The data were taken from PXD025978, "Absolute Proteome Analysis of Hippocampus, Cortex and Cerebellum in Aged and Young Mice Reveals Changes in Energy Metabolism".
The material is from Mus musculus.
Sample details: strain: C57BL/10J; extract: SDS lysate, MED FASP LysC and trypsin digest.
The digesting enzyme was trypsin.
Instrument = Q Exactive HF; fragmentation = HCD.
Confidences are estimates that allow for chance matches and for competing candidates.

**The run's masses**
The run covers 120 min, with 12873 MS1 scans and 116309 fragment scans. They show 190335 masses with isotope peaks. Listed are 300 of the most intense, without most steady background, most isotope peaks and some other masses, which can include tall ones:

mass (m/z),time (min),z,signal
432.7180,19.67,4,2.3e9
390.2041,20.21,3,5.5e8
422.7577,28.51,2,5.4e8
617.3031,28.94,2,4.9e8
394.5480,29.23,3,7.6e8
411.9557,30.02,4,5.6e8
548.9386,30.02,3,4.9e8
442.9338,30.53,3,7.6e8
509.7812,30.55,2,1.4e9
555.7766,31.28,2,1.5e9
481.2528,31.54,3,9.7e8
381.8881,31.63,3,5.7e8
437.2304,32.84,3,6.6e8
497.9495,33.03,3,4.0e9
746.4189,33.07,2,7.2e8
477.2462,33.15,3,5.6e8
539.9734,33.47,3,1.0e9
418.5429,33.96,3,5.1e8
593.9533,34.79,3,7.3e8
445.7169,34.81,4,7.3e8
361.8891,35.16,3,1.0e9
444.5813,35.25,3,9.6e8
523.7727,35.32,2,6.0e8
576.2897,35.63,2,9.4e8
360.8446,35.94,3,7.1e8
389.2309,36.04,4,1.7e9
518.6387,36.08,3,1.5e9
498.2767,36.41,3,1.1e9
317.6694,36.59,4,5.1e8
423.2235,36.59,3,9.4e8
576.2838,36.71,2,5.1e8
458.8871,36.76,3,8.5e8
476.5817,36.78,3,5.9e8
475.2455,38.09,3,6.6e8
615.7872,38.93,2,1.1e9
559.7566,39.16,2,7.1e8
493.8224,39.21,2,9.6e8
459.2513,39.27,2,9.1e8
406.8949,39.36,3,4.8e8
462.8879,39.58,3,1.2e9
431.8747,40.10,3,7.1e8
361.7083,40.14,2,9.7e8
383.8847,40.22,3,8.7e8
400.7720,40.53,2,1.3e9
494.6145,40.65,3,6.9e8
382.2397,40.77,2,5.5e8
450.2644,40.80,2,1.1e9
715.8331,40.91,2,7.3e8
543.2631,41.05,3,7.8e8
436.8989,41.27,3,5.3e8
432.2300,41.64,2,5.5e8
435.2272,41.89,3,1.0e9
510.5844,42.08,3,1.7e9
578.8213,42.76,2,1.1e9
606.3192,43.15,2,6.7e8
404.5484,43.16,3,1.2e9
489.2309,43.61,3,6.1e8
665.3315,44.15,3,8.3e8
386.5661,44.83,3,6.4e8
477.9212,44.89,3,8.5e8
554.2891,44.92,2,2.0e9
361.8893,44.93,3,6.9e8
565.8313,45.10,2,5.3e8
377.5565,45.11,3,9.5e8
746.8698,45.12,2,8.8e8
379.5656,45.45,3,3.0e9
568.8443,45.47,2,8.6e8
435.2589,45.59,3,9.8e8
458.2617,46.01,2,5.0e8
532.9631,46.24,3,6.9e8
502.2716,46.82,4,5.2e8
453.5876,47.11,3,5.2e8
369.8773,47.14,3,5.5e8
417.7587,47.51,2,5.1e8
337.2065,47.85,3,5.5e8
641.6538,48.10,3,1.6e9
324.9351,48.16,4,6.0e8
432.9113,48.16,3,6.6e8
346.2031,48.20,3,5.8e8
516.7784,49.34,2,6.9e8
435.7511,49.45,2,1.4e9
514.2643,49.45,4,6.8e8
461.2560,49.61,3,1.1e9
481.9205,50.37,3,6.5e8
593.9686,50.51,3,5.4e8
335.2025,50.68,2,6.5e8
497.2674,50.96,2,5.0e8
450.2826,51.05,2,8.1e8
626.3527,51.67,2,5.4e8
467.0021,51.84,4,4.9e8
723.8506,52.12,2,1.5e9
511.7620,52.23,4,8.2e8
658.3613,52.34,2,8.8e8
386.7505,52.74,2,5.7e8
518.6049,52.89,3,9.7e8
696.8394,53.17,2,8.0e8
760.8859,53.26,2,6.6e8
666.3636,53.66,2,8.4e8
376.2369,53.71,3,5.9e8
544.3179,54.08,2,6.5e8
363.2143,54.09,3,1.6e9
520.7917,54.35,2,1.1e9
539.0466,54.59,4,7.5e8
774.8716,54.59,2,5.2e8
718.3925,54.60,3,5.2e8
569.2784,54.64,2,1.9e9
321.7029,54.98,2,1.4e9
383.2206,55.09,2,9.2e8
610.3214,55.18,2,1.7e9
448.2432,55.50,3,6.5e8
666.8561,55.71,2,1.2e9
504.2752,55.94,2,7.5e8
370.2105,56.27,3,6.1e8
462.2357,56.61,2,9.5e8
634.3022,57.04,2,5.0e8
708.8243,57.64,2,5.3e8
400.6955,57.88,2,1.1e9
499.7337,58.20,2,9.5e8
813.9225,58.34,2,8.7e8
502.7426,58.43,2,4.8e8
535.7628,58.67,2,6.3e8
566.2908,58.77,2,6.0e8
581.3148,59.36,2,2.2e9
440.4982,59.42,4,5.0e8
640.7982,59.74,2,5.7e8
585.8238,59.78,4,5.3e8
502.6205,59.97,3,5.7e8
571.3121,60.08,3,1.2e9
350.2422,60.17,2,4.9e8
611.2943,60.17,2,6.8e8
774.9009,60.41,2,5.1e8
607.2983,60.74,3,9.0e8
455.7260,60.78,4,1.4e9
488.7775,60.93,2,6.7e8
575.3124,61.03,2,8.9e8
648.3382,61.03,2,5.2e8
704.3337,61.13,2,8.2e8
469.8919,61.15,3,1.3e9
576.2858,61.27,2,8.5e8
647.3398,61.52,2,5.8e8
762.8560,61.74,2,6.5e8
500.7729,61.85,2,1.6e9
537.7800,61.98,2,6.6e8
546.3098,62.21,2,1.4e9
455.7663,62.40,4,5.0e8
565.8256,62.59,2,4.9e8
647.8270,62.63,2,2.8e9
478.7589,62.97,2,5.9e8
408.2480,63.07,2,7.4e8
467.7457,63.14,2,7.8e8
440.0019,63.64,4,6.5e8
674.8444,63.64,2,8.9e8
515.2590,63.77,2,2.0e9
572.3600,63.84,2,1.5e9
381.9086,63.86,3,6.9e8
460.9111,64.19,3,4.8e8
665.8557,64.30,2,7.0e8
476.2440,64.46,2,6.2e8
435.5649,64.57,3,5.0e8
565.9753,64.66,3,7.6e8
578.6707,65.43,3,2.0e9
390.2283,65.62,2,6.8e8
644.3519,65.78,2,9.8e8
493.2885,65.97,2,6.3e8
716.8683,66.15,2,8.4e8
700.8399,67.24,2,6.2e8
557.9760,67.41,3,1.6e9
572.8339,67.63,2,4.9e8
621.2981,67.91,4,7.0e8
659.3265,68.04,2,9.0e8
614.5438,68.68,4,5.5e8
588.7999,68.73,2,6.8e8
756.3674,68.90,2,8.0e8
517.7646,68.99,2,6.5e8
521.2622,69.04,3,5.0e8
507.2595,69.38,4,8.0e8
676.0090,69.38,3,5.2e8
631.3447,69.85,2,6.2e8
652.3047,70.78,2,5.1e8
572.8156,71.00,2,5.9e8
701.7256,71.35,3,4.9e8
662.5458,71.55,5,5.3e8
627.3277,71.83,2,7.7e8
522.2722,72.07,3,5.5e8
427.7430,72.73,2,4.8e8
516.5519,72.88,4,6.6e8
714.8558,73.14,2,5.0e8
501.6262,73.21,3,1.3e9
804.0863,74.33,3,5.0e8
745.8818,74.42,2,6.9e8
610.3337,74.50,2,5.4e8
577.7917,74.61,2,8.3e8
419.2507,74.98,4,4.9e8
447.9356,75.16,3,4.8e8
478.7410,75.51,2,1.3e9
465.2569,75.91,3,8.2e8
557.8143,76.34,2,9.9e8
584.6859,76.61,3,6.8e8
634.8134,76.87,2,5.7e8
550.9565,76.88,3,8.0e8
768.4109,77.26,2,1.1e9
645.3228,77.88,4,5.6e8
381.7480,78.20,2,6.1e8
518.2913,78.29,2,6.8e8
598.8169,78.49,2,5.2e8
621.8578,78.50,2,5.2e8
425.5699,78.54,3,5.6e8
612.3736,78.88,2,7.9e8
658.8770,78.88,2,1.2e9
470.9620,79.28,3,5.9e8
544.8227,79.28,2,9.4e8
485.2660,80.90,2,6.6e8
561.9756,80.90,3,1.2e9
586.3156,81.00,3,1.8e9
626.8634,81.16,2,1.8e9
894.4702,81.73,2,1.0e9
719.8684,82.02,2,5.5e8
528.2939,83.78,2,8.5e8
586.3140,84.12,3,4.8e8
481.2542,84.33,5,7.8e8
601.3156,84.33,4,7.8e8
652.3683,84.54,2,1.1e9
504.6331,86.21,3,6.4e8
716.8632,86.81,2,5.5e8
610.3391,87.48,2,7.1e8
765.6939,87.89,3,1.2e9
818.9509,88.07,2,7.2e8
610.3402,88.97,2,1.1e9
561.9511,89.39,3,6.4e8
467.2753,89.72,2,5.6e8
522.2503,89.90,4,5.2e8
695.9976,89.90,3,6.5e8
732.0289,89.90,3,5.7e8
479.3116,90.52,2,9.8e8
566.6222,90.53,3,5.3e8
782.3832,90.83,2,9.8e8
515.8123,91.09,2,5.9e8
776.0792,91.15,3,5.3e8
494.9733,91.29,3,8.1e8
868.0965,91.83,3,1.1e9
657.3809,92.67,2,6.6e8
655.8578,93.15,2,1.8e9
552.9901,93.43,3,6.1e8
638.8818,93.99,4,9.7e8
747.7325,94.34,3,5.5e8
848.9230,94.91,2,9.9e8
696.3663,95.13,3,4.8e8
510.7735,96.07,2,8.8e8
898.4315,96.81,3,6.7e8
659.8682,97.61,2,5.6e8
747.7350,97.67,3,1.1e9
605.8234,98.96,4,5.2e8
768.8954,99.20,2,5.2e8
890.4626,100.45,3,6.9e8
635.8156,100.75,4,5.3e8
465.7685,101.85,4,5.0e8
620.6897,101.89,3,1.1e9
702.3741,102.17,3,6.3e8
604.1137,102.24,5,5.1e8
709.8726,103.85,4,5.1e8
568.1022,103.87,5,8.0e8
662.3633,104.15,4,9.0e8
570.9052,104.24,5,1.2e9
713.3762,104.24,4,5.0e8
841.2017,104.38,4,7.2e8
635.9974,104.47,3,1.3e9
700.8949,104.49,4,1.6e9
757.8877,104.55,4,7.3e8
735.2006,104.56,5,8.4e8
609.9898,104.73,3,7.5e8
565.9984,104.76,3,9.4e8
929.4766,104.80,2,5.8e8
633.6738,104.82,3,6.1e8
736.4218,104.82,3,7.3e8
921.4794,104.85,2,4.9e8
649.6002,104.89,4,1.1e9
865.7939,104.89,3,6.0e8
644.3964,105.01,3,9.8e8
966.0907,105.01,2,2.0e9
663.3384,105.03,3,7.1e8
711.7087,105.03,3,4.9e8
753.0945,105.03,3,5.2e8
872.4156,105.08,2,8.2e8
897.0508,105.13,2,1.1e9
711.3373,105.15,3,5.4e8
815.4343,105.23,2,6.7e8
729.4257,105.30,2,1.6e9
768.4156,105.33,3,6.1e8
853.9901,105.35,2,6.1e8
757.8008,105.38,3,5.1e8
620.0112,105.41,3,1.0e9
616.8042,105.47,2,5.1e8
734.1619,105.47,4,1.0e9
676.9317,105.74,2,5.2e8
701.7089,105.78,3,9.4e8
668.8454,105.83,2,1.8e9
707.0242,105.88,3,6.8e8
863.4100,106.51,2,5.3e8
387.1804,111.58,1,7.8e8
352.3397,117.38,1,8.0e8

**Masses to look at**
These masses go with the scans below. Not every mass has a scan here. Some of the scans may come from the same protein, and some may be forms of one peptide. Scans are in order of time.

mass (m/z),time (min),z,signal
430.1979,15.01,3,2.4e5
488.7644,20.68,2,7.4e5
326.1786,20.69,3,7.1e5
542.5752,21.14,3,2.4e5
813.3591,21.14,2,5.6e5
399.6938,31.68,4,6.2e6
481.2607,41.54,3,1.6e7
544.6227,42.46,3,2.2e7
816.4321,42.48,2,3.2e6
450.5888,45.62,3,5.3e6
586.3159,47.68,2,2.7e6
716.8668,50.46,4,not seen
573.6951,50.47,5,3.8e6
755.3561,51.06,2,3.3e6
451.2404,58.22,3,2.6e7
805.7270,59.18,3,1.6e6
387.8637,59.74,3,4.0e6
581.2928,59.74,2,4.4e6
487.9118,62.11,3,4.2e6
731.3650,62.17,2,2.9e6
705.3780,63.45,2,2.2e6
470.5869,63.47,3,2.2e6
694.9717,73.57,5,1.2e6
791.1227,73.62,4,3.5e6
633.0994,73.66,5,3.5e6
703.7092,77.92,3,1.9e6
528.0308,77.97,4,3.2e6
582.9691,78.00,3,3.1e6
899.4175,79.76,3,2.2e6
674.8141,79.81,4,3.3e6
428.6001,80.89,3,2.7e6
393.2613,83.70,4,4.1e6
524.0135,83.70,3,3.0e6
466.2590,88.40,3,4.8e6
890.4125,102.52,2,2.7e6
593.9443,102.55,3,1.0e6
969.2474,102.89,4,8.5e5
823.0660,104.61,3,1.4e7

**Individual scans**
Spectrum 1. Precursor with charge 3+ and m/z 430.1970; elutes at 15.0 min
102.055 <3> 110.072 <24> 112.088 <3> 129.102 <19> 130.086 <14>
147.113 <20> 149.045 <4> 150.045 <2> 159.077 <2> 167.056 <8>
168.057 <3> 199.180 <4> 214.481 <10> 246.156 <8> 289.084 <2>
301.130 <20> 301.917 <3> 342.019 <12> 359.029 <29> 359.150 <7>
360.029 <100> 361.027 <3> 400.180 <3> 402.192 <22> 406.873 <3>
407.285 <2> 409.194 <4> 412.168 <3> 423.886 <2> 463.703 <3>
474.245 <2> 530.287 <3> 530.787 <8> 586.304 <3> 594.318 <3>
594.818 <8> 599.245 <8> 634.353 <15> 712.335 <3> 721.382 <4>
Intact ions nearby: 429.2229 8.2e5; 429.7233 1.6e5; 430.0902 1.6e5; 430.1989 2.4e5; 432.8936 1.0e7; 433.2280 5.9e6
Best match: no reliable match

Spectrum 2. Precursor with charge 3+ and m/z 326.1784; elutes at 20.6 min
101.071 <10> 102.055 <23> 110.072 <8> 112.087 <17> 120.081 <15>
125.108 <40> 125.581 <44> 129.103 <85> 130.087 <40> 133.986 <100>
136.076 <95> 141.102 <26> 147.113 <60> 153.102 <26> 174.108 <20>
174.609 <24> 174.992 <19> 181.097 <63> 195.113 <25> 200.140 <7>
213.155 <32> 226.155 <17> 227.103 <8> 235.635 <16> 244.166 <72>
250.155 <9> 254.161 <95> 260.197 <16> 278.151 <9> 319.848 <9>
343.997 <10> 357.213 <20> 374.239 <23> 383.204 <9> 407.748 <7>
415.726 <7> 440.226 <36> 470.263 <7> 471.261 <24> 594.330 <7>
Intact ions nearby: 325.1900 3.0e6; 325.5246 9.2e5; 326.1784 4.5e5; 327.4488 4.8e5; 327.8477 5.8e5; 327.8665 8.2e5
Best match: RPEGYNLK
Confidence in the match: confident
From: Serine/threonine-protein phosphatase 2A 55 kDa regulatory subunit B alpha isoform (Ppp2r2a, Q6P1F6) (or a close relative)
Fragment ions: y1 (147.113), y2 (260.197), y3 (374.239), y5 (594.330), b2 (254.161), b3 (383.204), b4 (440.226), y1-H2O (129.103), y1-NH3 (130.087), y3-NH3 (357.213), imm(E) (102.055), imm(R-NH3) (112.087), imm(Y) (136.076)

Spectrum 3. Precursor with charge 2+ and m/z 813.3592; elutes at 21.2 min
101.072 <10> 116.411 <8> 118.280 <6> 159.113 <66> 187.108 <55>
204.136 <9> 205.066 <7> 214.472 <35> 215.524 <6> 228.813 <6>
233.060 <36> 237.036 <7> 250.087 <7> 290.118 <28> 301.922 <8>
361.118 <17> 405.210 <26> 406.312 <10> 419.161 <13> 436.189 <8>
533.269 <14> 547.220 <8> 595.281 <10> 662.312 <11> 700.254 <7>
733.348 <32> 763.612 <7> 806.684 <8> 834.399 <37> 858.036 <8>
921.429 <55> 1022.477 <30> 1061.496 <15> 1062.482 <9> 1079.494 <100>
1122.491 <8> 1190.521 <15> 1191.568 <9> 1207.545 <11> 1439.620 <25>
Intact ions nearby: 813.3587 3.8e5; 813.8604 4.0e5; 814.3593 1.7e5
Best match: SVCEQGTSTAEQNSGK
Confidence in the match: confident
From: TP53-binding protein 1 (Tp53bp1, P70399)
Fragment ions: y2 (204.136), y4 (405.210), y5 (533.269), y6 (662.312), y7 (733.348), y8 (834.399), y9 (921.429), y10 (1022.477), y11 (1079.494), y12 (1207.545), y14 (1439.620), b2 (187.108), b3 (290.118), b4 (419.161), b5 (547.220), y11-H2O (1061.496), y11-NH3 (1062.482), y12-NH3 (1190.521), y12-H2O++ (595.281), a2 (159.113), internal CE-CO (205.066), internal CE (233.060), internal CEQ (361.118), imm(Q) (101.072)

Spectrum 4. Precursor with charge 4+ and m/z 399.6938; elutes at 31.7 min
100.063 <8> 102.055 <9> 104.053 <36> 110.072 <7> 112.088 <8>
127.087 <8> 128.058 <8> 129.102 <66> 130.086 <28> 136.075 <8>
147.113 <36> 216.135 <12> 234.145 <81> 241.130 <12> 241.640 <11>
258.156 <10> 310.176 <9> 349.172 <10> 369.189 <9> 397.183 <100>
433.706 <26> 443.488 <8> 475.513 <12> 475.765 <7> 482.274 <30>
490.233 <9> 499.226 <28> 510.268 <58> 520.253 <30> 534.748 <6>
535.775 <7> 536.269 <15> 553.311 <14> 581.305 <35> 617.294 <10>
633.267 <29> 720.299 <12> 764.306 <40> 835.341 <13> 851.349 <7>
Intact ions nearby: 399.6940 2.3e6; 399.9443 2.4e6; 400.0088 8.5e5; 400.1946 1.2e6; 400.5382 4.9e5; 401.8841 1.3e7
Best match: no peptide assigned

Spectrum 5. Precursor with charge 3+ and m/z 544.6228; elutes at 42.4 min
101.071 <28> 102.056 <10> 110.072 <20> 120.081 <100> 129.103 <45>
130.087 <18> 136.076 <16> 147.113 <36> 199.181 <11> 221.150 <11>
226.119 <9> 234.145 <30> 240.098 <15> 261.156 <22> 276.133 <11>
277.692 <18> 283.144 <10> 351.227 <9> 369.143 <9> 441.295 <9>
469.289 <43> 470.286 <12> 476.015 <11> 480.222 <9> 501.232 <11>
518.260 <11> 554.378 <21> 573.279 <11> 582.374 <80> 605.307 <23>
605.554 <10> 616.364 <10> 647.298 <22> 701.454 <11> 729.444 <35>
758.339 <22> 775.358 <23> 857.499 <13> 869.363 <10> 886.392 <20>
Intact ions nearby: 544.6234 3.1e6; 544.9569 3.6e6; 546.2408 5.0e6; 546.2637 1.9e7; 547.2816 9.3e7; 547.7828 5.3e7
Best match: GGRVVIFQQEQENK
Confidence in the match: confident
From: Serine/threonine-protein phosphatase 2A 55 kDa regulatory subunit B alpha isoform (Ppp2r2a, Q6P1F6)
Fragment ions: y1 (147.113), y2 (261.156), y4 (518.260), y5 (647.298), y6 (775.358), b5 (469.289), b6 (582.374), b7 (729.444), b8 (857.499), y1-H2O (129.103), y1-NH3 (130.087), y4-NH3 (501.232), y6-NH3 (758.339), y7-NH3 (886.392), y9-H2O++ (573.279), a5 (441.295), a6 (554.378), internal FQ (276.133), imm(Q) (101.071), imm(E) (102.056), imm(F) (120.081)

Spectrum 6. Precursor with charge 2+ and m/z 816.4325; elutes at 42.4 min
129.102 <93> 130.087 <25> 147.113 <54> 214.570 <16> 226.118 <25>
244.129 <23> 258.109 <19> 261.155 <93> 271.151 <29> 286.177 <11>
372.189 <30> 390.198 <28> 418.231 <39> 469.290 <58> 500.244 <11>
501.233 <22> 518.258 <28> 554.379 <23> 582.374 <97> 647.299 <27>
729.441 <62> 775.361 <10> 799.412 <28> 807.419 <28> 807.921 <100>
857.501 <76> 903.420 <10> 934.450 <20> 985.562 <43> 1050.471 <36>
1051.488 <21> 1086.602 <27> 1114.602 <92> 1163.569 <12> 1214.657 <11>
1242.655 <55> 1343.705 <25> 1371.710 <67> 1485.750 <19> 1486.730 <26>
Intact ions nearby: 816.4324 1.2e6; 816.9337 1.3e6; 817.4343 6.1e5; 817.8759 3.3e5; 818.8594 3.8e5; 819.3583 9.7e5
Same neutral mass as scan 5, at another charge and at about the same time. Shared peaks include scan 5's b6, b7, b8, y1, y2, y4, y5 and y6.
Best match: GGRVVIFQQEQENK
Confidence in the match: confident
From: Serine/threonine-protein phosphatase 2A 55 kDa regulatory subunit B alpha isoform (Ppp2r2a, Q6P1F6)
Fragment ions: y1 (147.113), y2 (261.155), y3 (390.198), y4 (518.258), y5 (647.299), y6 (775.361), y7 (903.420), y9 (1163.569), b3 (271.151), b5 (469.290), b6 (582.374), b7 (729.441), b8 (857.501), b9 (985.562), b10 (1114.602), b11 (1242.655), b12 (1371.710), b13 (1485.750), y1-H2O (129.102), y1-NH3 (130.087), y2-NH3 (244.129), y3-H2O (372.189), y4-H2O (500.244), y4-NH3 (501.233), y11-H2O (1343.705), a6 (554.379), a10 (1086.602), parent-H2O++ (807.419), parent-NH3++ (807.921), internal QE (258.109)

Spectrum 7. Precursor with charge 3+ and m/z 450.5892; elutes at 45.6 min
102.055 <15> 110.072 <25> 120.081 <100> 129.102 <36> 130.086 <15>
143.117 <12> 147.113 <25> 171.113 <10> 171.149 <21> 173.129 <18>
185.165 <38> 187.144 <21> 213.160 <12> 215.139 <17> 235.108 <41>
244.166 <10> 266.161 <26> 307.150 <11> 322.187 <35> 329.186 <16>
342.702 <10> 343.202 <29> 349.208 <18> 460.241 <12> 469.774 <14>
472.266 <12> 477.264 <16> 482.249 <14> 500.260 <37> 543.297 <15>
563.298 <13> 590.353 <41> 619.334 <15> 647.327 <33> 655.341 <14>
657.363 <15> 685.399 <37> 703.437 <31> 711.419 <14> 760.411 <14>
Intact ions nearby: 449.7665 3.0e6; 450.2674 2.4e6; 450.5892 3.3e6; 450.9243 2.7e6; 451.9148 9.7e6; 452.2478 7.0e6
Best match: NRQTFLLQTTK
Confidence in the match: confident
From: Metastasis-associated protein MTA2 (Mta2, Q9R190)
Fragment ions: y1 (147.113), y3 (349.208), y4 (477.264), y5 (590.353), y6 (703.437), b4 (500.260), b5 (647.327), b6 (760.411), y1-H2O (129.102), y1-NH3 (130.086), y4-NH3 (460.241), b4-H2O (482.249), b9-NH3++ (543.297), a4 (472.266), a5 (619.334), imm(F) (120.081)

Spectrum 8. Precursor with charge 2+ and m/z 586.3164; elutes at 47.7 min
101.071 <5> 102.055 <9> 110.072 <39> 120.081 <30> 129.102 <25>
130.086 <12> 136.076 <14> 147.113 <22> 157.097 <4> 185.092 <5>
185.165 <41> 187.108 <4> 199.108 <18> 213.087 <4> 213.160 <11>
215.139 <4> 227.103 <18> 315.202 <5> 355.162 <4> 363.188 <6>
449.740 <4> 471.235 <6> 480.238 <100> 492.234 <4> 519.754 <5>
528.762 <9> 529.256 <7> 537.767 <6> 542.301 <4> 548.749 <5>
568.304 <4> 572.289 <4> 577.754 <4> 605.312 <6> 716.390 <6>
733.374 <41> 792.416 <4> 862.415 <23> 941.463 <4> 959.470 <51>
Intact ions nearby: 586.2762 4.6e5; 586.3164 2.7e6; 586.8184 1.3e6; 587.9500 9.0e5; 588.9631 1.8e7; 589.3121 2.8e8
Best match: VIPEGALESEK
Confidence in the match: confident
From: Activity-dependent neuroprotector homeobox protein (Adnp, Q9Z103)
Fragment ions: y1 (147.113), y3 (363.188), y4 (492.234), y5 (605.312), y7 (733.374), y8 (862.415), y9 (959.470), y9++ (480.238), b2 (213.160), y1-H2O (129.102), y1-NH3 (130.086), y9-H2O (941.463), y9-H2O++ (471.235), a2 (185.165), internal PE-CO (199.108), internal PE (227.103), internal PEGA (355.162), imm(E) (102.055)

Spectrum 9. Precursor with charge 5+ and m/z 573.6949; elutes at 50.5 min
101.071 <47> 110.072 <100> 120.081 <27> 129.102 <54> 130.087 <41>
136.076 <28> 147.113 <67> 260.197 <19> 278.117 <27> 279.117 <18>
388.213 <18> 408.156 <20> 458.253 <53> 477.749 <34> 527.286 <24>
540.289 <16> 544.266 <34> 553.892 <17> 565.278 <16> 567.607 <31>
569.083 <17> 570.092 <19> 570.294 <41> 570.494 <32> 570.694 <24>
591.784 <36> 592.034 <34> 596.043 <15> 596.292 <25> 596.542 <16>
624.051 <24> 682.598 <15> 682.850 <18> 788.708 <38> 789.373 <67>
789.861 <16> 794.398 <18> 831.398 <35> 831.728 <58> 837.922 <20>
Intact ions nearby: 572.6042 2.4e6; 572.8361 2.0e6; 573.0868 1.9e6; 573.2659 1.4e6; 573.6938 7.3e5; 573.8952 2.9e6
Best match: HAVRQSFQVHSDEDNSERIQQIIK
Confidence in the match: probable
From: LYR motif-containing protein 9 (Lyrm9, Q3UN90)
Fragment ions: y1 (147.113), y2 (260.197), y13++ (794.398), y14++ (837.922), b8++ (477.749), b9++ (527.286), b20+++ (788.708), b21+++ (831.398), y1-H2O (129.102), y1-NH3 (130.087), parent-H2O^5 (570.092), parent-NH3^5 (570.294), imm(Q) (101.071), imm(H) (110.072), imm(F) (120.081), parent-NH3^5 13C (570.494), parent-NH3^5 13C2 (570.694), b21+++ 13C (831.728)

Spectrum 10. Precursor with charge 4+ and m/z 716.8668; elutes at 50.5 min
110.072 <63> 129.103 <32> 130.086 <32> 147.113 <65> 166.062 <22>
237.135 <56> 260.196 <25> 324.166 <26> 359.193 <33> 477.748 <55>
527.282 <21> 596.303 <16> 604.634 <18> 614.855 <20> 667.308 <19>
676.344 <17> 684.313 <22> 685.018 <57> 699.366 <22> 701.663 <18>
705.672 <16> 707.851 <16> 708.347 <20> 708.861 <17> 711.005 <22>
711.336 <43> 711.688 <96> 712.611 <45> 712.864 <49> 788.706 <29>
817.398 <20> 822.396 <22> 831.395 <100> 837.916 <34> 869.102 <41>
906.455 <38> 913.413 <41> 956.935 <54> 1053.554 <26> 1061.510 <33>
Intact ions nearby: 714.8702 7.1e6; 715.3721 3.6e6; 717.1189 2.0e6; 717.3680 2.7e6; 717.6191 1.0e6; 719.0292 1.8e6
Same neutral mass as scan 9, at another charge and at about the same time. The peaks in common include scan 9's b8++, b9++, b20+++, b21+++, y1, y2 and y14++.
Best match: HAVRQSFQVHSDEDNSERIQQIIK
Confidence in the match: probable
From: LYR motif-containing protein 9 (Lyrm9, Q3UN90)
Fragment ions: y1 (147.113), y2 (260.196), y10++ (614.855), y14++ (837.916), y15++ (906.455), y15+++ (604.634), b8++ (477.748), b9 (1053.554), b9++ (527.282), b20+++ (788.706), b21+++ (831.395), y1-H2O (129.103), y1-NH3 (130.086), parent-NH3++++ (712.611), internal VH (237.135), internal VHS (324.166), imm(H) (110.072), parent-NH3++++ 13C (712.864)

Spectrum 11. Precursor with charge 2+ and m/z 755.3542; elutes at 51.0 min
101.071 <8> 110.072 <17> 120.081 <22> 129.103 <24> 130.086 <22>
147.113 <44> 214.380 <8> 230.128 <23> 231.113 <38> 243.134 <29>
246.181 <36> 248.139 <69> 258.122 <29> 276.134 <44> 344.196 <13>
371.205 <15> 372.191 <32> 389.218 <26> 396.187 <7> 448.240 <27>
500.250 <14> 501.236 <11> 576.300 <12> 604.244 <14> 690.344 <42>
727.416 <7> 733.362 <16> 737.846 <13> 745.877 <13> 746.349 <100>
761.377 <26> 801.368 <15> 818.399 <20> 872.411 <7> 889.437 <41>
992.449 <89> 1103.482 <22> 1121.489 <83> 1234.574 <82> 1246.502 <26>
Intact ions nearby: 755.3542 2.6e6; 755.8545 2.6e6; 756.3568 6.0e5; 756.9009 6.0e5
Best match: QFLECAQNQSDVK
Confidence in the match: confident
From: Coiled-coil-helix-coiled-coil-helix domain-containing protein 2 (Chchd2, Q9D1L0)
Fragment ions: y1 (147.113), y2 (246.181), y4 (448.240), y5 (576.300), y6 (690.344), y7 (818.399), y8 (889.437), y9 (992.449), y10 (1121.489), y11 (1234.574), b2 (276.134), b3 (389.218), y1-H2O (129.103), y1-NH3 (130.086), y7-NH3 (801.368), y8-NH3 (872.411), y10-H2O (1103.482), b2-H2O (258.122), b3-H2O (371.205), b3-NH3 (372.191), b4-H2O (500.250), b4-NH3 (501.236), b5-NH3 (604.244), a1 (101.071), a2 (248.139), parent-H2O++ (746.349), internal LE (243.134), imm(F) (120.081)

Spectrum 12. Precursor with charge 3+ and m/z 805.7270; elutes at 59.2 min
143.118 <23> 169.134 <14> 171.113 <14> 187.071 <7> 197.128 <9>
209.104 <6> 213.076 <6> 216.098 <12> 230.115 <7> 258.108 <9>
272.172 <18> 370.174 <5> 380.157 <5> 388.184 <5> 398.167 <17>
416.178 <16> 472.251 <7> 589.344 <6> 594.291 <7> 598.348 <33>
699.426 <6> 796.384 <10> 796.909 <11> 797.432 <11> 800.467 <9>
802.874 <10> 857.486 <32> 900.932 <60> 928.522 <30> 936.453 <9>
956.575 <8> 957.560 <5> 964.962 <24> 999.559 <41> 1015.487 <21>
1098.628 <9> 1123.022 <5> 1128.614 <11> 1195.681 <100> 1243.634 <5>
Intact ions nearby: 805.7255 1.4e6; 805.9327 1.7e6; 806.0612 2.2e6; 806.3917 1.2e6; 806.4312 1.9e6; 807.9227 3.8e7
Best match: GISQTGAPVCEEDGDAGLGIRQGGK
Confidence in the match: probable
From: TP53-binding protein 1 (Tp53bp1, P70399)
Fragment ions: y10 (956.575), y12 (1128.614), y13 (1243.634), y16++ (802.874), y18++ (900.932), y19++ (936.453), y20++ (964.962), y21++ (1015.487), y23++ (1123.022), b2 (171.113), a2 (143.118), internal TGA (230.115)

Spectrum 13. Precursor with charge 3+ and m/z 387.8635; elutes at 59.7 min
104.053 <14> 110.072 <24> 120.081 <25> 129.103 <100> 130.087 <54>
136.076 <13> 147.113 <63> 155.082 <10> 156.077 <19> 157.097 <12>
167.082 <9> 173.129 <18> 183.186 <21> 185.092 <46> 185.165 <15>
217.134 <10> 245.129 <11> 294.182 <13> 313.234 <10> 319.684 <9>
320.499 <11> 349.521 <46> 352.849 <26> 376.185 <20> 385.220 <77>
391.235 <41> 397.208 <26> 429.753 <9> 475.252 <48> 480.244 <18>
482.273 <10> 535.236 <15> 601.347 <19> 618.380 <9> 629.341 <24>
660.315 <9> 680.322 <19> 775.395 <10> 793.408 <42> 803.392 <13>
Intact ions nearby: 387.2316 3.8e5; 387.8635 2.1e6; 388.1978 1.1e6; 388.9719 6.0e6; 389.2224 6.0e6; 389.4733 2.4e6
Best match: DPGVLDRMMK
Confidence in the match: probable
From: Protein S100-A11 (S100a11, P50543)
Fragment ions: y1 (147.113), y5 (680.322), y6 (793.408), y6++ (397.208), y8++ (475.252), y9+++ (349.521), y1-H2O (129.103), y1-NH3 (130.087), y6-H2O (775.395), a2 (185.092), internal LDR (385.220), imm(M) (104.053)

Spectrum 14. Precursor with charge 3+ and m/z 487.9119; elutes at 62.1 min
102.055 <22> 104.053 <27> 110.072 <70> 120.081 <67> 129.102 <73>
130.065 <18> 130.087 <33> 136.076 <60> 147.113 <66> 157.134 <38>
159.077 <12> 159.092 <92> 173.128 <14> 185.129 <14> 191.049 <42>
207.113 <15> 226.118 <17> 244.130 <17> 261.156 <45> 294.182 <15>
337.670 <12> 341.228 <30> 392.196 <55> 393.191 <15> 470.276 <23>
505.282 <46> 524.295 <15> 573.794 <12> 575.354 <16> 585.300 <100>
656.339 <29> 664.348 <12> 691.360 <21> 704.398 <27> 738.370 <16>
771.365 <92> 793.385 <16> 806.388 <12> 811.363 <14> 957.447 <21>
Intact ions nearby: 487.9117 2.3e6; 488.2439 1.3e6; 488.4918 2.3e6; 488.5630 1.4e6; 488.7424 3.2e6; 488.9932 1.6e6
Best match: RAIEDADWIMNK
Confidence in the match: confident
From: LYR motif-containing protein 9 (Lyrm9, Q3UN90)
Fragment ions: y1 (147.113), y2 (261.156), y3 (392.196), y4 (505.282), y5 (691.360), y6 (806.388), b3 (341.228), b4 (470.276), b5 (585.300), b6 (656.339), b7 (771.365), b8 (957.447), y1-H2O (129.102), y1-NH3 (130.087), y2-NH3 (244.130), y5-NH3++ (337.670), internal AI-CO (157.134), internal AI (185.129), imm(E) (102.055), imm(M) (104.053), imm(W) (159.092)

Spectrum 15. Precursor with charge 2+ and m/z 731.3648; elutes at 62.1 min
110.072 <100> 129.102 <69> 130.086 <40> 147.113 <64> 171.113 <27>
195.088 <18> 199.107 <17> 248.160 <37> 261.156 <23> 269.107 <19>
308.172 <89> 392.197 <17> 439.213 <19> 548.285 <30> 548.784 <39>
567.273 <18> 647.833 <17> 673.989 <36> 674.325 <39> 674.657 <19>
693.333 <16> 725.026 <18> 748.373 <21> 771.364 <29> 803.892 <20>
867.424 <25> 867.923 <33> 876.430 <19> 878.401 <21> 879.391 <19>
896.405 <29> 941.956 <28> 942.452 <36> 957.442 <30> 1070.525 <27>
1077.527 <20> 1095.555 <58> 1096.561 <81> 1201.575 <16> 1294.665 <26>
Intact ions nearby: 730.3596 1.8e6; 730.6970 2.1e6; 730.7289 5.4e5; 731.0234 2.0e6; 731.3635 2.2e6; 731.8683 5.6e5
The same neutral mass as scan 14, at another charge and at about the same time. Shared peaks include that scan's b7, b8, y1, y2 and y3.
Best match: RAIEDADWIMNK
Confidence in the match: confident
From: LYR motif-containing protein 9 (Lyrm9, Q3UN90)
Fragment ions: y1 (147.113), y2 (261.156), y3 (392.197), y7++ (439.213), b7 (771.364), b8 (957.442), b9 (1070.525), b10 (1201.575), y1-H2O (129.102), y1-NH3 (130.086)

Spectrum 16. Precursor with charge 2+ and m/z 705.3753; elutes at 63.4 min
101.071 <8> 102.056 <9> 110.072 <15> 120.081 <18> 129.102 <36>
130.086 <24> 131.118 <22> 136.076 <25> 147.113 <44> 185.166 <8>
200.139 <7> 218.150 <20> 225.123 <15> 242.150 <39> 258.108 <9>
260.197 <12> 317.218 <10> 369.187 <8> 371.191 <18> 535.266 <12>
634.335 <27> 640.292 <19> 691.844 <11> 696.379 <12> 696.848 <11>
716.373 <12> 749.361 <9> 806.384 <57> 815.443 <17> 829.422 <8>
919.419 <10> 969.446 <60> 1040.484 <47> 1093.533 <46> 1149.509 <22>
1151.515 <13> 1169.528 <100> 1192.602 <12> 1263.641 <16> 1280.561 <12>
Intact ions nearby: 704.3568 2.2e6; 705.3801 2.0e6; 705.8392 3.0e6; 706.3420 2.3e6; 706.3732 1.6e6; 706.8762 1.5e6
Best match: RPDIAYVYDVAK
Confidence in the match: confident
From: Serine/threonine-protein kinase Nek7 (Nek7, Q9ES74)
Fragment ions: y1 (147.113), y2 (218.150), y3 (317.218), b3 (369.187), b6 (716.373), b7 (815.443), b9 (1093.533), b10 (1192.602), b11 (1263.641), y1-H2O (129.102), y1-NH3 (130.086), y2-H2O (200.139), imm(Y) (136.076)
Further peaks fit a co-eluting peptide: IQEAYGDVSGLCR (2+, m/z 705.84): b2 (242.150), b3 (371.191), y5 (535.266), y6 (634.335), y7 (749.361), y8 (806.384), y9 (969.446), y10 (1040.484), y11 (1169.528)

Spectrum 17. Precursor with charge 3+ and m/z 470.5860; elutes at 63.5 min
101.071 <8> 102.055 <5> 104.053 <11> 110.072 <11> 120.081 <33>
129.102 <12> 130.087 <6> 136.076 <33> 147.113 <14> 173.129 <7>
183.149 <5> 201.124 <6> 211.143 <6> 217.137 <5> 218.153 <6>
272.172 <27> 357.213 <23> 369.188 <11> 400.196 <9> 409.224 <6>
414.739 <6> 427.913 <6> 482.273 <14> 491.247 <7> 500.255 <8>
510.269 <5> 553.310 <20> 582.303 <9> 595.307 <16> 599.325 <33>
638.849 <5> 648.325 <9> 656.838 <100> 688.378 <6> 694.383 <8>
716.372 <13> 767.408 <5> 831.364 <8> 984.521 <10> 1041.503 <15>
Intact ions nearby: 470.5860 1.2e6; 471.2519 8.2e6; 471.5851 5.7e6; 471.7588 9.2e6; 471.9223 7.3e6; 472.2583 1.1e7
Best match: not identified

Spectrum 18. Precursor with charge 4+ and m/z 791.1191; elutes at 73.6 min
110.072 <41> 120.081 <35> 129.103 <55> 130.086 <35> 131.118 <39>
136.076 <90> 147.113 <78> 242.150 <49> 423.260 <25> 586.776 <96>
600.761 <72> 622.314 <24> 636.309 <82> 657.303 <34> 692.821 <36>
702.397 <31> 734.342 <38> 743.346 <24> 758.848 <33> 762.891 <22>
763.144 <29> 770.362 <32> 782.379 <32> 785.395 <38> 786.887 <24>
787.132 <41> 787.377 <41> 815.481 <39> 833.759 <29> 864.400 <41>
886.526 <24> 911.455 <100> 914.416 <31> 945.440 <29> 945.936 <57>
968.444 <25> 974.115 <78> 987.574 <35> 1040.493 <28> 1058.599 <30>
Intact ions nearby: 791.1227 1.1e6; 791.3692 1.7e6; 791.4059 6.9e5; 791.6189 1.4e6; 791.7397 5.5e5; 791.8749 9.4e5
Best match: IQSHSRGEYNVYSTFQSHEPEFDYLK
Confidence in the match: probable
From: Serine/threonine-protein phosphatase 2A 55 kDa regulatory subunit B alpha isoform (Ppp2r2a, Q6P1F6)
Fragment ions: y1 (147.113), y3 (423.260), y7 (911.455), y8 (1040.493), y12++ (770.362), y14++ (864.400), y15++ (945.936), y24+++ (974.115), b2 (242.150), b10++ (586.776), b11++ (636.309), y1-H2O (129.103), y1-NH3 (130.086), imm(H) (110.072), imm(F) (120.081), imm(Y) (136.076)

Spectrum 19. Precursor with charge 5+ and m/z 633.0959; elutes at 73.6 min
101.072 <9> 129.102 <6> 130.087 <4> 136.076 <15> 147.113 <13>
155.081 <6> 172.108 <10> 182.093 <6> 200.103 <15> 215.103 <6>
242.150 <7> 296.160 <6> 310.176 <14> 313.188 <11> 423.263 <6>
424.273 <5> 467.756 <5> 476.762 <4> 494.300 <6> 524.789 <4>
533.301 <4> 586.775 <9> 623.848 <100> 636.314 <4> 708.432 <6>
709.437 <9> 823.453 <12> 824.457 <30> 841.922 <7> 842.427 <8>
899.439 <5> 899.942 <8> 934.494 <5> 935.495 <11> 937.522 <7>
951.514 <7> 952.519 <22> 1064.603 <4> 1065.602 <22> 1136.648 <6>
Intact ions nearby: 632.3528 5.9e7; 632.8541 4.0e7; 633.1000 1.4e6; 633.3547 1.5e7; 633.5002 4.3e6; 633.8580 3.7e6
The same neutral mass as scan 18, in a different charge state and at about the same time. The peaks in common include scan 18's b2, b10++, b11++, y1 and y3.
Best match: IQSHSRGEYNVYSTFQSHEPEFDYLK
Confidence in the match: possible
From: Serine/threonine-protein phosphatase 2A 55 kDa regulatory subunit B alpha isoform (Ppp2r2a, Q6P1F6), if the peptide is right
Fragment ions: y1 (147.113), y3 (423.263), b2 (242.150), b10++ (586.775), b11++ (636.314), y1-H2O (129.102), y1-NH3 (130.087), imm(Q) (101.072), imm(Y) (136.076)
Further peaks fit a co-eluting peptide: QALQDTLALYK (2+, m/z 632.35): b2 (200.103), y2 (310.176), b3 (313.188), y4 (494.300), y6 (708.432), y7 (823.453), y8 (951.514), y9 (1064.603)

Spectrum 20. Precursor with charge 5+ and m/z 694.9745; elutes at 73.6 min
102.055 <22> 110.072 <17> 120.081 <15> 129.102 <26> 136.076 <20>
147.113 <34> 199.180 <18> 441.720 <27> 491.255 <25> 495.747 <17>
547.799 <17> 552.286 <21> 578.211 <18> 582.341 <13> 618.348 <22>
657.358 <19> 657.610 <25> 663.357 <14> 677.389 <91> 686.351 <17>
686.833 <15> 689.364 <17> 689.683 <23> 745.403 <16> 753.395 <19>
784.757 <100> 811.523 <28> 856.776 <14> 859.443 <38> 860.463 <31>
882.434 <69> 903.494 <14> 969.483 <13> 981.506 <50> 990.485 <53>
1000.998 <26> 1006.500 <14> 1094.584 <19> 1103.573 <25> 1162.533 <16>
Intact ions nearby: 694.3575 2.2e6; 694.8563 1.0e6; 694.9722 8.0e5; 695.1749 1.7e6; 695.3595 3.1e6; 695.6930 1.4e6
Best match: GIHVVEEQNLPLVRSEDRPSSPQVSVAAVETK
Confidence in the match: possible
From: TP53-binding protein 1 (Tp53bp1, P70399), if the peptide is right
Fragment ions: y1 (147.113), y6 (618.348), y22+++ (784.757), y24+++ (860.463), b9 (1006.500), b23+++ (856.776), y1-H2O (129.102), imm(E) (102.055), imm(H) (110.072)

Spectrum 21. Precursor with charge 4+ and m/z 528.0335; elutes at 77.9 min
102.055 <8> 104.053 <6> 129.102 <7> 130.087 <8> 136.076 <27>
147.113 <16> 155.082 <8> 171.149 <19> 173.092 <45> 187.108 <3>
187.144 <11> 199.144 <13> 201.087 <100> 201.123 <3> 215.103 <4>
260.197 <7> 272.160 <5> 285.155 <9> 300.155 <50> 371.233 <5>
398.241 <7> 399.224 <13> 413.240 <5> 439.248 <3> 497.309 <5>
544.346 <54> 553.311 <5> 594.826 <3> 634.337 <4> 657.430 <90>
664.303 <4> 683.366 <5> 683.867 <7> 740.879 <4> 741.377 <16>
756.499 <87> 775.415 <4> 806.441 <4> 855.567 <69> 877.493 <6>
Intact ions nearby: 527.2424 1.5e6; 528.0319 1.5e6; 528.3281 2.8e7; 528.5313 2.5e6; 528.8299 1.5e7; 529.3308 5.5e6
Best match: ALRPDMGYNTLANFRIEK
Confidence in the match: probable
From: Serine/threonine-protein kinase Nek7 (Nek7, Q9ES74)
Fragment ions: y1 (147.113), y6 (806.441), y7 (877.493), y7++ (439.248), b5 (553.311), b7 (741.377), y1-H2O (129.102), y1-NH3 (130.087), y3-H2O (371.233), y10-NH3++ (594.826), imm(E) (102.055), imm(M) (104.053), imm(Y) (136.076)
Further peaks fit a co-eluting peptide: AEVVLGNIIK (2+, m/z 528.33): b2 (201.087), y2 (260.197), b3 (300.155), b4 (399.224), y5 (544.346), y6 (657.430), y7 (756.499), y8 (855.567)

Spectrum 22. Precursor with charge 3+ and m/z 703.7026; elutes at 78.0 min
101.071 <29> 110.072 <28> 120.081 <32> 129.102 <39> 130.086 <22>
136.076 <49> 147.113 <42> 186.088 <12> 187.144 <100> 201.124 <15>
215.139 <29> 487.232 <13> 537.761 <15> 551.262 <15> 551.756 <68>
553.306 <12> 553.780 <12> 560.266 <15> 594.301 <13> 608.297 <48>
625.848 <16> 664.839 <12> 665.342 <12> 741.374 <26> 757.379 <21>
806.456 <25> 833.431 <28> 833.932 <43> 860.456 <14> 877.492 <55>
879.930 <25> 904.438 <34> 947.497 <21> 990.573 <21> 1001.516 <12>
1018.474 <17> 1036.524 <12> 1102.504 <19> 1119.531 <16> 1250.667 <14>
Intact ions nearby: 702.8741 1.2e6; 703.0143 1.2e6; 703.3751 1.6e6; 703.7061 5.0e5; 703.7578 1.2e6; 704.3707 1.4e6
Same neutral mass as scan 21, in a different charge state and at about the same time. Recurring here: scan 21's b5, b7, y1, y6 and y7.
Best match: ALRPDMGYNTLANFRIEK
Confidence in the match: probable
From: Serine/threonine-protein kinase Nek7 (Nek7, Q9ES74)
Fragment ions: y1 (147.113), y6 (806.456), y7 (877.492), y8 (990.573), b5 (553.306), b7 (741.374), b8 (904.438), b9 (1018.474), b10 (1119.531), b10++ (560.266), y1-H2O (129.102), y1-NH3 (130.086), y7-NH3 (860.456), b10-NH3 (1102.504), b10-H2O++ (551.262), b10-NH3++ (551.756), b11-NH3++ (608.297), internal AN (186.088), internal TL-CO (187.144), internal TL (215.139), imm(F) (120.081), imm(Y) (136.076)

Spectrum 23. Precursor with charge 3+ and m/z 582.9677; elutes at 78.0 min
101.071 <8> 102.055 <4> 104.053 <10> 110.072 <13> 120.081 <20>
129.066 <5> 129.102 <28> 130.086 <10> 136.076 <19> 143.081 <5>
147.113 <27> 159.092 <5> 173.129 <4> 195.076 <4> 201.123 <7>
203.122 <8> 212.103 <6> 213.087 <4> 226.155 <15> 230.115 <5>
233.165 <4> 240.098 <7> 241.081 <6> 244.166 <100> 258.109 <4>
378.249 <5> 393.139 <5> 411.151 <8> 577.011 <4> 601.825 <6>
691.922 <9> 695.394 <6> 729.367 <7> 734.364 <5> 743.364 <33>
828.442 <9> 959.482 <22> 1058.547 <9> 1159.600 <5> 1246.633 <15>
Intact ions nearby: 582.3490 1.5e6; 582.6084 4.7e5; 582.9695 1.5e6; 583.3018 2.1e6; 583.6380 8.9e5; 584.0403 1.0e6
Best match: no peptide assigned

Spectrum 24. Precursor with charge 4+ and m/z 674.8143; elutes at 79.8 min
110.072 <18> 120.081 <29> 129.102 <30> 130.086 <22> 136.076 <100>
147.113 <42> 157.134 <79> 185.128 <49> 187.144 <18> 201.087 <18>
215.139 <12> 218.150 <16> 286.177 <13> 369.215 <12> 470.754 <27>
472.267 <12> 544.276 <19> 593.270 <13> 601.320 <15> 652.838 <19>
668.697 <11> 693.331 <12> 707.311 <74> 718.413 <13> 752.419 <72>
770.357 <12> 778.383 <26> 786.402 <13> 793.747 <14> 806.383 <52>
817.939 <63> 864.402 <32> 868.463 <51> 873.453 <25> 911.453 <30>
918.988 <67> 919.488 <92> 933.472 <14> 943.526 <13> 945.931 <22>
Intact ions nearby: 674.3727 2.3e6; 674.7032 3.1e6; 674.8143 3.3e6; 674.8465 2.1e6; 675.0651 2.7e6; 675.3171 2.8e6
Against scan 18, the neutral mass is about 465.22 Da lighter. Shared peaks include scan 18's y1, y7, y12++, y14++ and y15++.
Best match: SRGEYNVYSTFQSHEPEFDYLK
Confidence in the match: probable
From: Serine/threonine-protein phosphatase 2A 55 kDa regulatory subunit B alpha isoform (Ppp2r2a, Q6P1F6) (or a close relative)
Fragment ions: y1 (147.113), y7 (911.453), y12++ (770.357), y14++ (864.402), y15++ (945.931), b5 (593.270), b6 (707.311), b7 (806.383), y1-H2O (129.102), y1-NH3 (130.086), a7 (778.383), imm(H) (110.072), imm(F) (120.081), imm(Y) (136.076)

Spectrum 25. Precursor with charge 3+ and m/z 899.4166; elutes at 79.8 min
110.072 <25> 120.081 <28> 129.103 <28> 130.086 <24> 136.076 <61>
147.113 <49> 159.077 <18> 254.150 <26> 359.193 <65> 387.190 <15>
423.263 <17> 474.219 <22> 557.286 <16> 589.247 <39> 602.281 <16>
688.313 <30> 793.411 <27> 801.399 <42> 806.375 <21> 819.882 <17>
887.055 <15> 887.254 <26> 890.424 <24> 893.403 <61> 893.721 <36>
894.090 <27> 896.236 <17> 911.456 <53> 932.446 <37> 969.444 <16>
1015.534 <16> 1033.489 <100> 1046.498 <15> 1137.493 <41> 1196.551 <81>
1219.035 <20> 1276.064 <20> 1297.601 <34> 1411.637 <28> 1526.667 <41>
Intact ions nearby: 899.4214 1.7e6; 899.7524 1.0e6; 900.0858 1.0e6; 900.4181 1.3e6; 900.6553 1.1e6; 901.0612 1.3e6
The same neutral mass as scan 24, at another charge and at about the same time. The peaks in common include scan 24's b7, y1 and y7.
Best match: SRGEYNVYSTFQSHEPEFDYLK
Confidence in the match: probable
From: Serine/threonine-protein phosphatase 2A 55 kDa regulatory subunit B alpha isoform (Ppp2r2a, Q6P1F6) (or a close relative)
Fragment ions: y1 (147.113), y3 (423.263), y7 (911.456), b7 (806.375), b8 (969.444), b15++ (893.403), b19++ (1137.493), b20++ (1219.035), y1-H2O (129.103), y1-NH3 (130.086), y11-NH3++ (688.313), b14-H2O++ (819.882), imm(H) (110.072), imm(F) (120.081), imm(Y) (136.076)

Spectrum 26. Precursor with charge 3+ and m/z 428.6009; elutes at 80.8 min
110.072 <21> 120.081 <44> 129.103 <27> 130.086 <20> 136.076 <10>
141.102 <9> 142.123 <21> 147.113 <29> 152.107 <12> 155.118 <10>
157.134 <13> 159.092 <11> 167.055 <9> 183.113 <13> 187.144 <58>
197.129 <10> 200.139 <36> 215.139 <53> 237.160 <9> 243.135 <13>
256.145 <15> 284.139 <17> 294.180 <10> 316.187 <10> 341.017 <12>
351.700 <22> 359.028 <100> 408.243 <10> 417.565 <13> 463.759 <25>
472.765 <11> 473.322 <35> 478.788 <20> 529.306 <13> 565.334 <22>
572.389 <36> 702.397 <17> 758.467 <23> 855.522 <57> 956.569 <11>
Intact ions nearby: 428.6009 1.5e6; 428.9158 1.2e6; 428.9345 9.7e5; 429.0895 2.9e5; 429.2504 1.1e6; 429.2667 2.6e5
Best match: LTLTPWVGLRK
Confidence in the match: confident
From: Attractin (Atrn, Q9WU60)
Fragment ions: y1 (147.113), y4 (473.322), y5 (572.389), y6 (758.467), y7 (855.522), y8 (956.569), y8++ (478.788), b2 (215.139), y1-H2O (129.103), y1-NH3 (130.086), y3-NH3++ (200.139), b2-H2O (197.129), a2 (187.144), internal PW-CO (256.145), internal PW (284.139), internal TLT (316.187), imm(W) (159.092)

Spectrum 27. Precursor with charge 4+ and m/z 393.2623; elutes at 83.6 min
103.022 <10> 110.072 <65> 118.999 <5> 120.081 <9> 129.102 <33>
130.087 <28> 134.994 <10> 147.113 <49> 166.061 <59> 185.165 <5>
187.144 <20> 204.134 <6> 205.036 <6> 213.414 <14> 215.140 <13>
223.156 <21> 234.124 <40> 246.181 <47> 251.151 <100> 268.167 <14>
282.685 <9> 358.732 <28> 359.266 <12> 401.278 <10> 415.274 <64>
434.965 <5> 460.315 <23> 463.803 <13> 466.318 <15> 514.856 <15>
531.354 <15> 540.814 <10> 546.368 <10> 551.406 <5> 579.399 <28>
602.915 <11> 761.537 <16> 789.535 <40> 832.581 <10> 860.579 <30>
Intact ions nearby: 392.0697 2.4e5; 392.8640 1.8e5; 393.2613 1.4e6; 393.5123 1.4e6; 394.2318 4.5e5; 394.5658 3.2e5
Best match: IHPLVRLPLATIVK
Confidence in the match: confident
From: Metastasis-associated protein MTA2 (Mta2, Q9R190)
Fragment ions: y1 (147.113), y2 (246.181), y3 (359.266), y4 (460.315), y5 (531.354), b2 (251.151), b6++ (358.732), b7++ (415.274), b8++ (463.803), y1-H2O (129.102), y1-NH3 (130.087), y10-H2O++ (546.368), y11-H2O++ (602.915), a2 (223.156), internal TI-CO (187.144), internal TI (215.140), internal PLVR (466.318), internal PLVRL (579.399), imm(H) (110.072)

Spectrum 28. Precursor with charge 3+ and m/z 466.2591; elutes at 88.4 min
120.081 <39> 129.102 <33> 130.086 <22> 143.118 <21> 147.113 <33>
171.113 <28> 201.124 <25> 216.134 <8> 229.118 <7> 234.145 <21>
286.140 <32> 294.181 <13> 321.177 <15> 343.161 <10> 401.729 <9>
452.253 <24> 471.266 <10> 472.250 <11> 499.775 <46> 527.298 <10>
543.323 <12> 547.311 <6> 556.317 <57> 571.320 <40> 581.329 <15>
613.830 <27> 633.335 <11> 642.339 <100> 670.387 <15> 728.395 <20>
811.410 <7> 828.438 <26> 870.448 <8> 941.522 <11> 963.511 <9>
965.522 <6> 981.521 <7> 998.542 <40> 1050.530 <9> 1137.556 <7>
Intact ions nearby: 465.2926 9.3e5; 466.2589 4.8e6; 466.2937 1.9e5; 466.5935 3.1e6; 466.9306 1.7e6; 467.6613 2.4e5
Best match: LGDLGLGRFFSSK
Confidence in the match: confident
From: Serine/threonine-protein kinase Nek7 (Nek7, Q9ES74)
Fragment ions: y1 (147.113), y2 (234.145), y3 (321.177), y7 (828.438), y8 (941.522), y8++ (471.266), y9 (998.542), y9++ (499.775), y10++ (556.317), y11++ (613.830), y12++ (642.339), b2 (171.113), b3 (286.140), y1-H2O (129.102), y1-NH3 (130.086), y2-H2O (216.134), y7-NH3 (811.410), y9-NH3 (981.521), y10-H2O++ (547.311), y12-H2O++ (633.335), a2 (143.118), internal DL-CO (201.124), internal DL (229.118), internal GDLG (343.161), imm(F) (120.081)
Further peaks fit a co-eluting peptide: DRVTVVFSTVFK (3+, m/z 466.60): y2 (294.181), b4 (472.250), b5 (571.320), y5 (581.329), b6 (670.387), y6 (728.395)

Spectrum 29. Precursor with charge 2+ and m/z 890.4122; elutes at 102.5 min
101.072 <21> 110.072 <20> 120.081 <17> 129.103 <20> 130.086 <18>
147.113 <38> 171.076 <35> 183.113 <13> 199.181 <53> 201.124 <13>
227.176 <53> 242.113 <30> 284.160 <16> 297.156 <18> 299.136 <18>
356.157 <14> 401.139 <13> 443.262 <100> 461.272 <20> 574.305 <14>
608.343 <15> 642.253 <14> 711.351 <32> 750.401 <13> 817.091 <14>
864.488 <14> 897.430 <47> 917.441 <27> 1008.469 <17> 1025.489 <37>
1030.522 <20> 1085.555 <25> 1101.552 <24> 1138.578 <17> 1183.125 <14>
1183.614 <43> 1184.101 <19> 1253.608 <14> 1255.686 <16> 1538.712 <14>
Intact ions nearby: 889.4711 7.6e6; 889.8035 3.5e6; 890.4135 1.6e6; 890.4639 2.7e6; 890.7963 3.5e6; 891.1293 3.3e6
Best match: [Acetyl]-AGAGGGNDIQWCFSQVK
Confidence in the match: confident
From: Serine/threonine-protein phosphatase 2A 55 kDa regulatory subunit B alpha isoform (Ppp2r2a, Q6P1F6)
Fragment ions: y1 (147.113), y4 (461.272), y5 (608.343), y6 (711.351), y7 (897.430), y8 (1025.489), y9 (1138.578), y10 (1253.608), y14 (1538.712), b2 (171.076), b3 (242.113), b4 (299.136), b5 (356.157), b8 (642.253), y1-H2O (129.103), y1-NH3 (130.086), y4-H2O (443.262), y8-NH3 (1008.469), imm(Q) (101.072), imm(F) (120.081)

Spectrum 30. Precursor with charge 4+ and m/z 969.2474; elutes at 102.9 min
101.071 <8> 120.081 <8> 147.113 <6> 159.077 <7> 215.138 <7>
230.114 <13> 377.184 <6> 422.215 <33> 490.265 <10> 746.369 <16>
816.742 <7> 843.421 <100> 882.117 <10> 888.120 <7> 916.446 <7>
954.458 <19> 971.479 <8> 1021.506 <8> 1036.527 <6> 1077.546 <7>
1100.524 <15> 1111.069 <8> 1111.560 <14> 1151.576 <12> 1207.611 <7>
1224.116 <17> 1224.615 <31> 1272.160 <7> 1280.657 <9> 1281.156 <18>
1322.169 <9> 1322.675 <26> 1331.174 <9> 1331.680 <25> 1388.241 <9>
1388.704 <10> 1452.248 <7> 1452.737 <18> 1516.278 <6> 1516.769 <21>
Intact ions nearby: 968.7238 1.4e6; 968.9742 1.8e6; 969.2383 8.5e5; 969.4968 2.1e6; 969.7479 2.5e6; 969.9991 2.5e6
Best match: TGAFLLQGFIQDRAGRMAGETPELTLEQPPQDASTK
Confidence in the match: probable
From: Predicted gene 45808 (Gm45808, A0A1B0GSH8)
Fragment ions: y1 (147.113), y7 (746.369), y8 (843.421), y8++ (422.215), y9 (971.479), y10 (1100.524), b2 (159.077), b3 (230.114), b4 (377.184), b5 (490.265), b21++ (1111.069), b23++ (1224.116), b24++ (1280.657), b25++ (1331.174), b27++ (1452.248), b28++ (1516.278), y9-NH3 (954.458), b25-H2O++ (1322.169), b25-NH3++ (1322.675), internal LT (215.138), imm(Q) (101.071), imm(F) (120.081), b23++ 13C (1224.615), b24++ 13C (1281.156), b25++ 13C (1331.680), b28++ 13C (1516.769)

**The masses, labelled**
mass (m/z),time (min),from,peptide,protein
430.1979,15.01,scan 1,unknown,-
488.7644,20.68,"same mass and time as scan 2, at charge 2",RPEGYNLK,Ppp2r2a (or a close relative)
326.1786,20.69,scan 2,RPEGYNLK,Ppp2r2a (or a close relative)
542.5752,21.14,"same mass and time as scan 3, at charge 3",SVCEQGTSTAEQNSGK,Tp53bp1
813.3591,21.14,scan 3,SVCEQGTSTAEQNSGK,Tp53bp1
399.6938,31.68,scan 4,unknown,-
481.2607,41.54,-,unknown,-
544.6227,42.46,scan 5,GGRVVIFQQEQENK,Ppp2r2a
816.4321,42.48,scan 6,GGRVVIFQQEQENK,Ppp2r2a
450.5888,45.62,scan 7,NRQTFLLQTTK,Mta2
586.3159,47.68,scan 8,VIPEGALESEK,Adnp
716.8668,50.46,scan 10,HAVRQSFQVHSDEDNSERIQQIIK,Lyrm9
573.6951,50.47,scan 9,HAVRQSFQVHSDEDNSERIQQIIK,Lyrm9
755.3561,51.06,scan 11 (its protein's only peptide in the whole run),QFLECAQNQSDVK,Chchd2 (rests on one peptide)
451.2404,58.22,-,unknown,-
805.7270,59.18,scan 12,GISQTGAPVCEEDGDAGLGIRQGGK,Tp53bp1
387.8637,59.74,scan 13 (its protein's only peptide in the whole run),DPGVLDRMMK,S100a11 (rests on one peptide)
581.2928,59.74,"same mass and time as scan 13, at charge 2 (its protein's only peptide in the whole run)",DPGVLDRMMK,S100a11 (rests on one peptide)
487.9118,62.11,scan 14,RAIEDADWIMNK,Lyrm9
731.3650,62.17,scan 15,RAIEDADWIMNK,Lyrm9
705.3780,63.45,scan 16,RPDIAYVYDVAK,Nek7
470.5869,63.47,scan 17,unknown,-
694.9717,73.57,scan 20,GIHVVEEQNLPLVRSEDRPSSPQVSVAAVETK (uncertain),"Tp53bp1, if the peptide is right"
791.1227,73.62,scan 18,IQSHSRGEYNVYSTFQSHEPEFDYLK,Ppp2r2a
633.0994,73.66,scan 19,IQSHSRGEYNVYSTFQSHEPEFDYLK (uncertain),"Ppp2r2a, if the peptide is right"
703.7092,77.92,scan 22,ALRPDMGYNTLANFRIEK,Nek7
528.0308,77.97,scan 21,ALRPDMGYNTLANFRIEK,Nek7
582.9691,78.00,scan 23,unknown,-
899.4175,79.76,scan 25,SRGEYNVYSTFQSHEPEFDYLK,Ppp2r2a (or a close relative)
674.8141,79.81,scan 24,SRGEYNVYSTFQSHEPEFDYLK,Ppp2r2a (or a close relative)
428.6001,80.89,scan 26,LTLTPWVGLRK,Atrn
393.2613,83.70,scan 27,IHPLVRLPLATIVK,Mta2
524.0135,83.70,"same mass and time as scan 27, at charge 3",IHPLVRLPLATIVK,Mta2
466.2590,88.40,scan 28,LGDLGLGRFFSSK,Nek7
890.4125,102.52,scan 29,[Acetyl]-AGAGGGNDIQWCFSQVK,Ppp2r2a
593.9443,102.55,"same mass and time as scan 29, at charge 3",[Acetyl]-AGAGGGNDIQWCFSQVK,Ppp2r2a
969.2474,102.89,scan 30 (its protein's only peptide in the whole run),TGAFLLQGFIQDRAGRMAGETPELTLEQPPQDASTK,Predicted gene 45808 (A0A1B0GSH8) (rests on one peptide)
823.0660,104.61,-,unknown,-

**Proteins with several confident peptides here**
- Scans 2, 5, 6, 18, 24, 25 and 29: 5 peptides of Serine/threonine-protein phosphatase 2A 55 kDa regulatory subunit B alpha isoform (Ppp2r2a, Q6P1F6). These scans cover residues 2-18, 49-88 and 130-137 of its 447 residues. 2 of the peptides could also come from a close relative. Scan 19 may belong here too.
- Scans 3 and 12: 2 peptides of TP53-binding protein 1 (Tp53bp1, P70399). These scans cover residues 1173-1188 and 1363-1387 of its 1969 residues. Scan 20 may belong here too.
- Scans 7 and 27: 2 peptides of Metastasis-associated protein MTA2 (Mta2, Q9R190). These scans cover residues 450-460 and 509-522 of its 668 residues.
- Scans 9, 10, 14 and 15: 2 peptides of LYR motif-containing protein 9 (Lyrm9, Q3UN90). These scans cover residues 38-73 of its 78 residues.
- Scans 16, 21, 22 and 28: 3 peptides of Serine/threonine-protein kinase Nek7 (Nek7, Q9ES74). These scans cover residues 21-38, 177-189 and 282-293 of its 302 residues.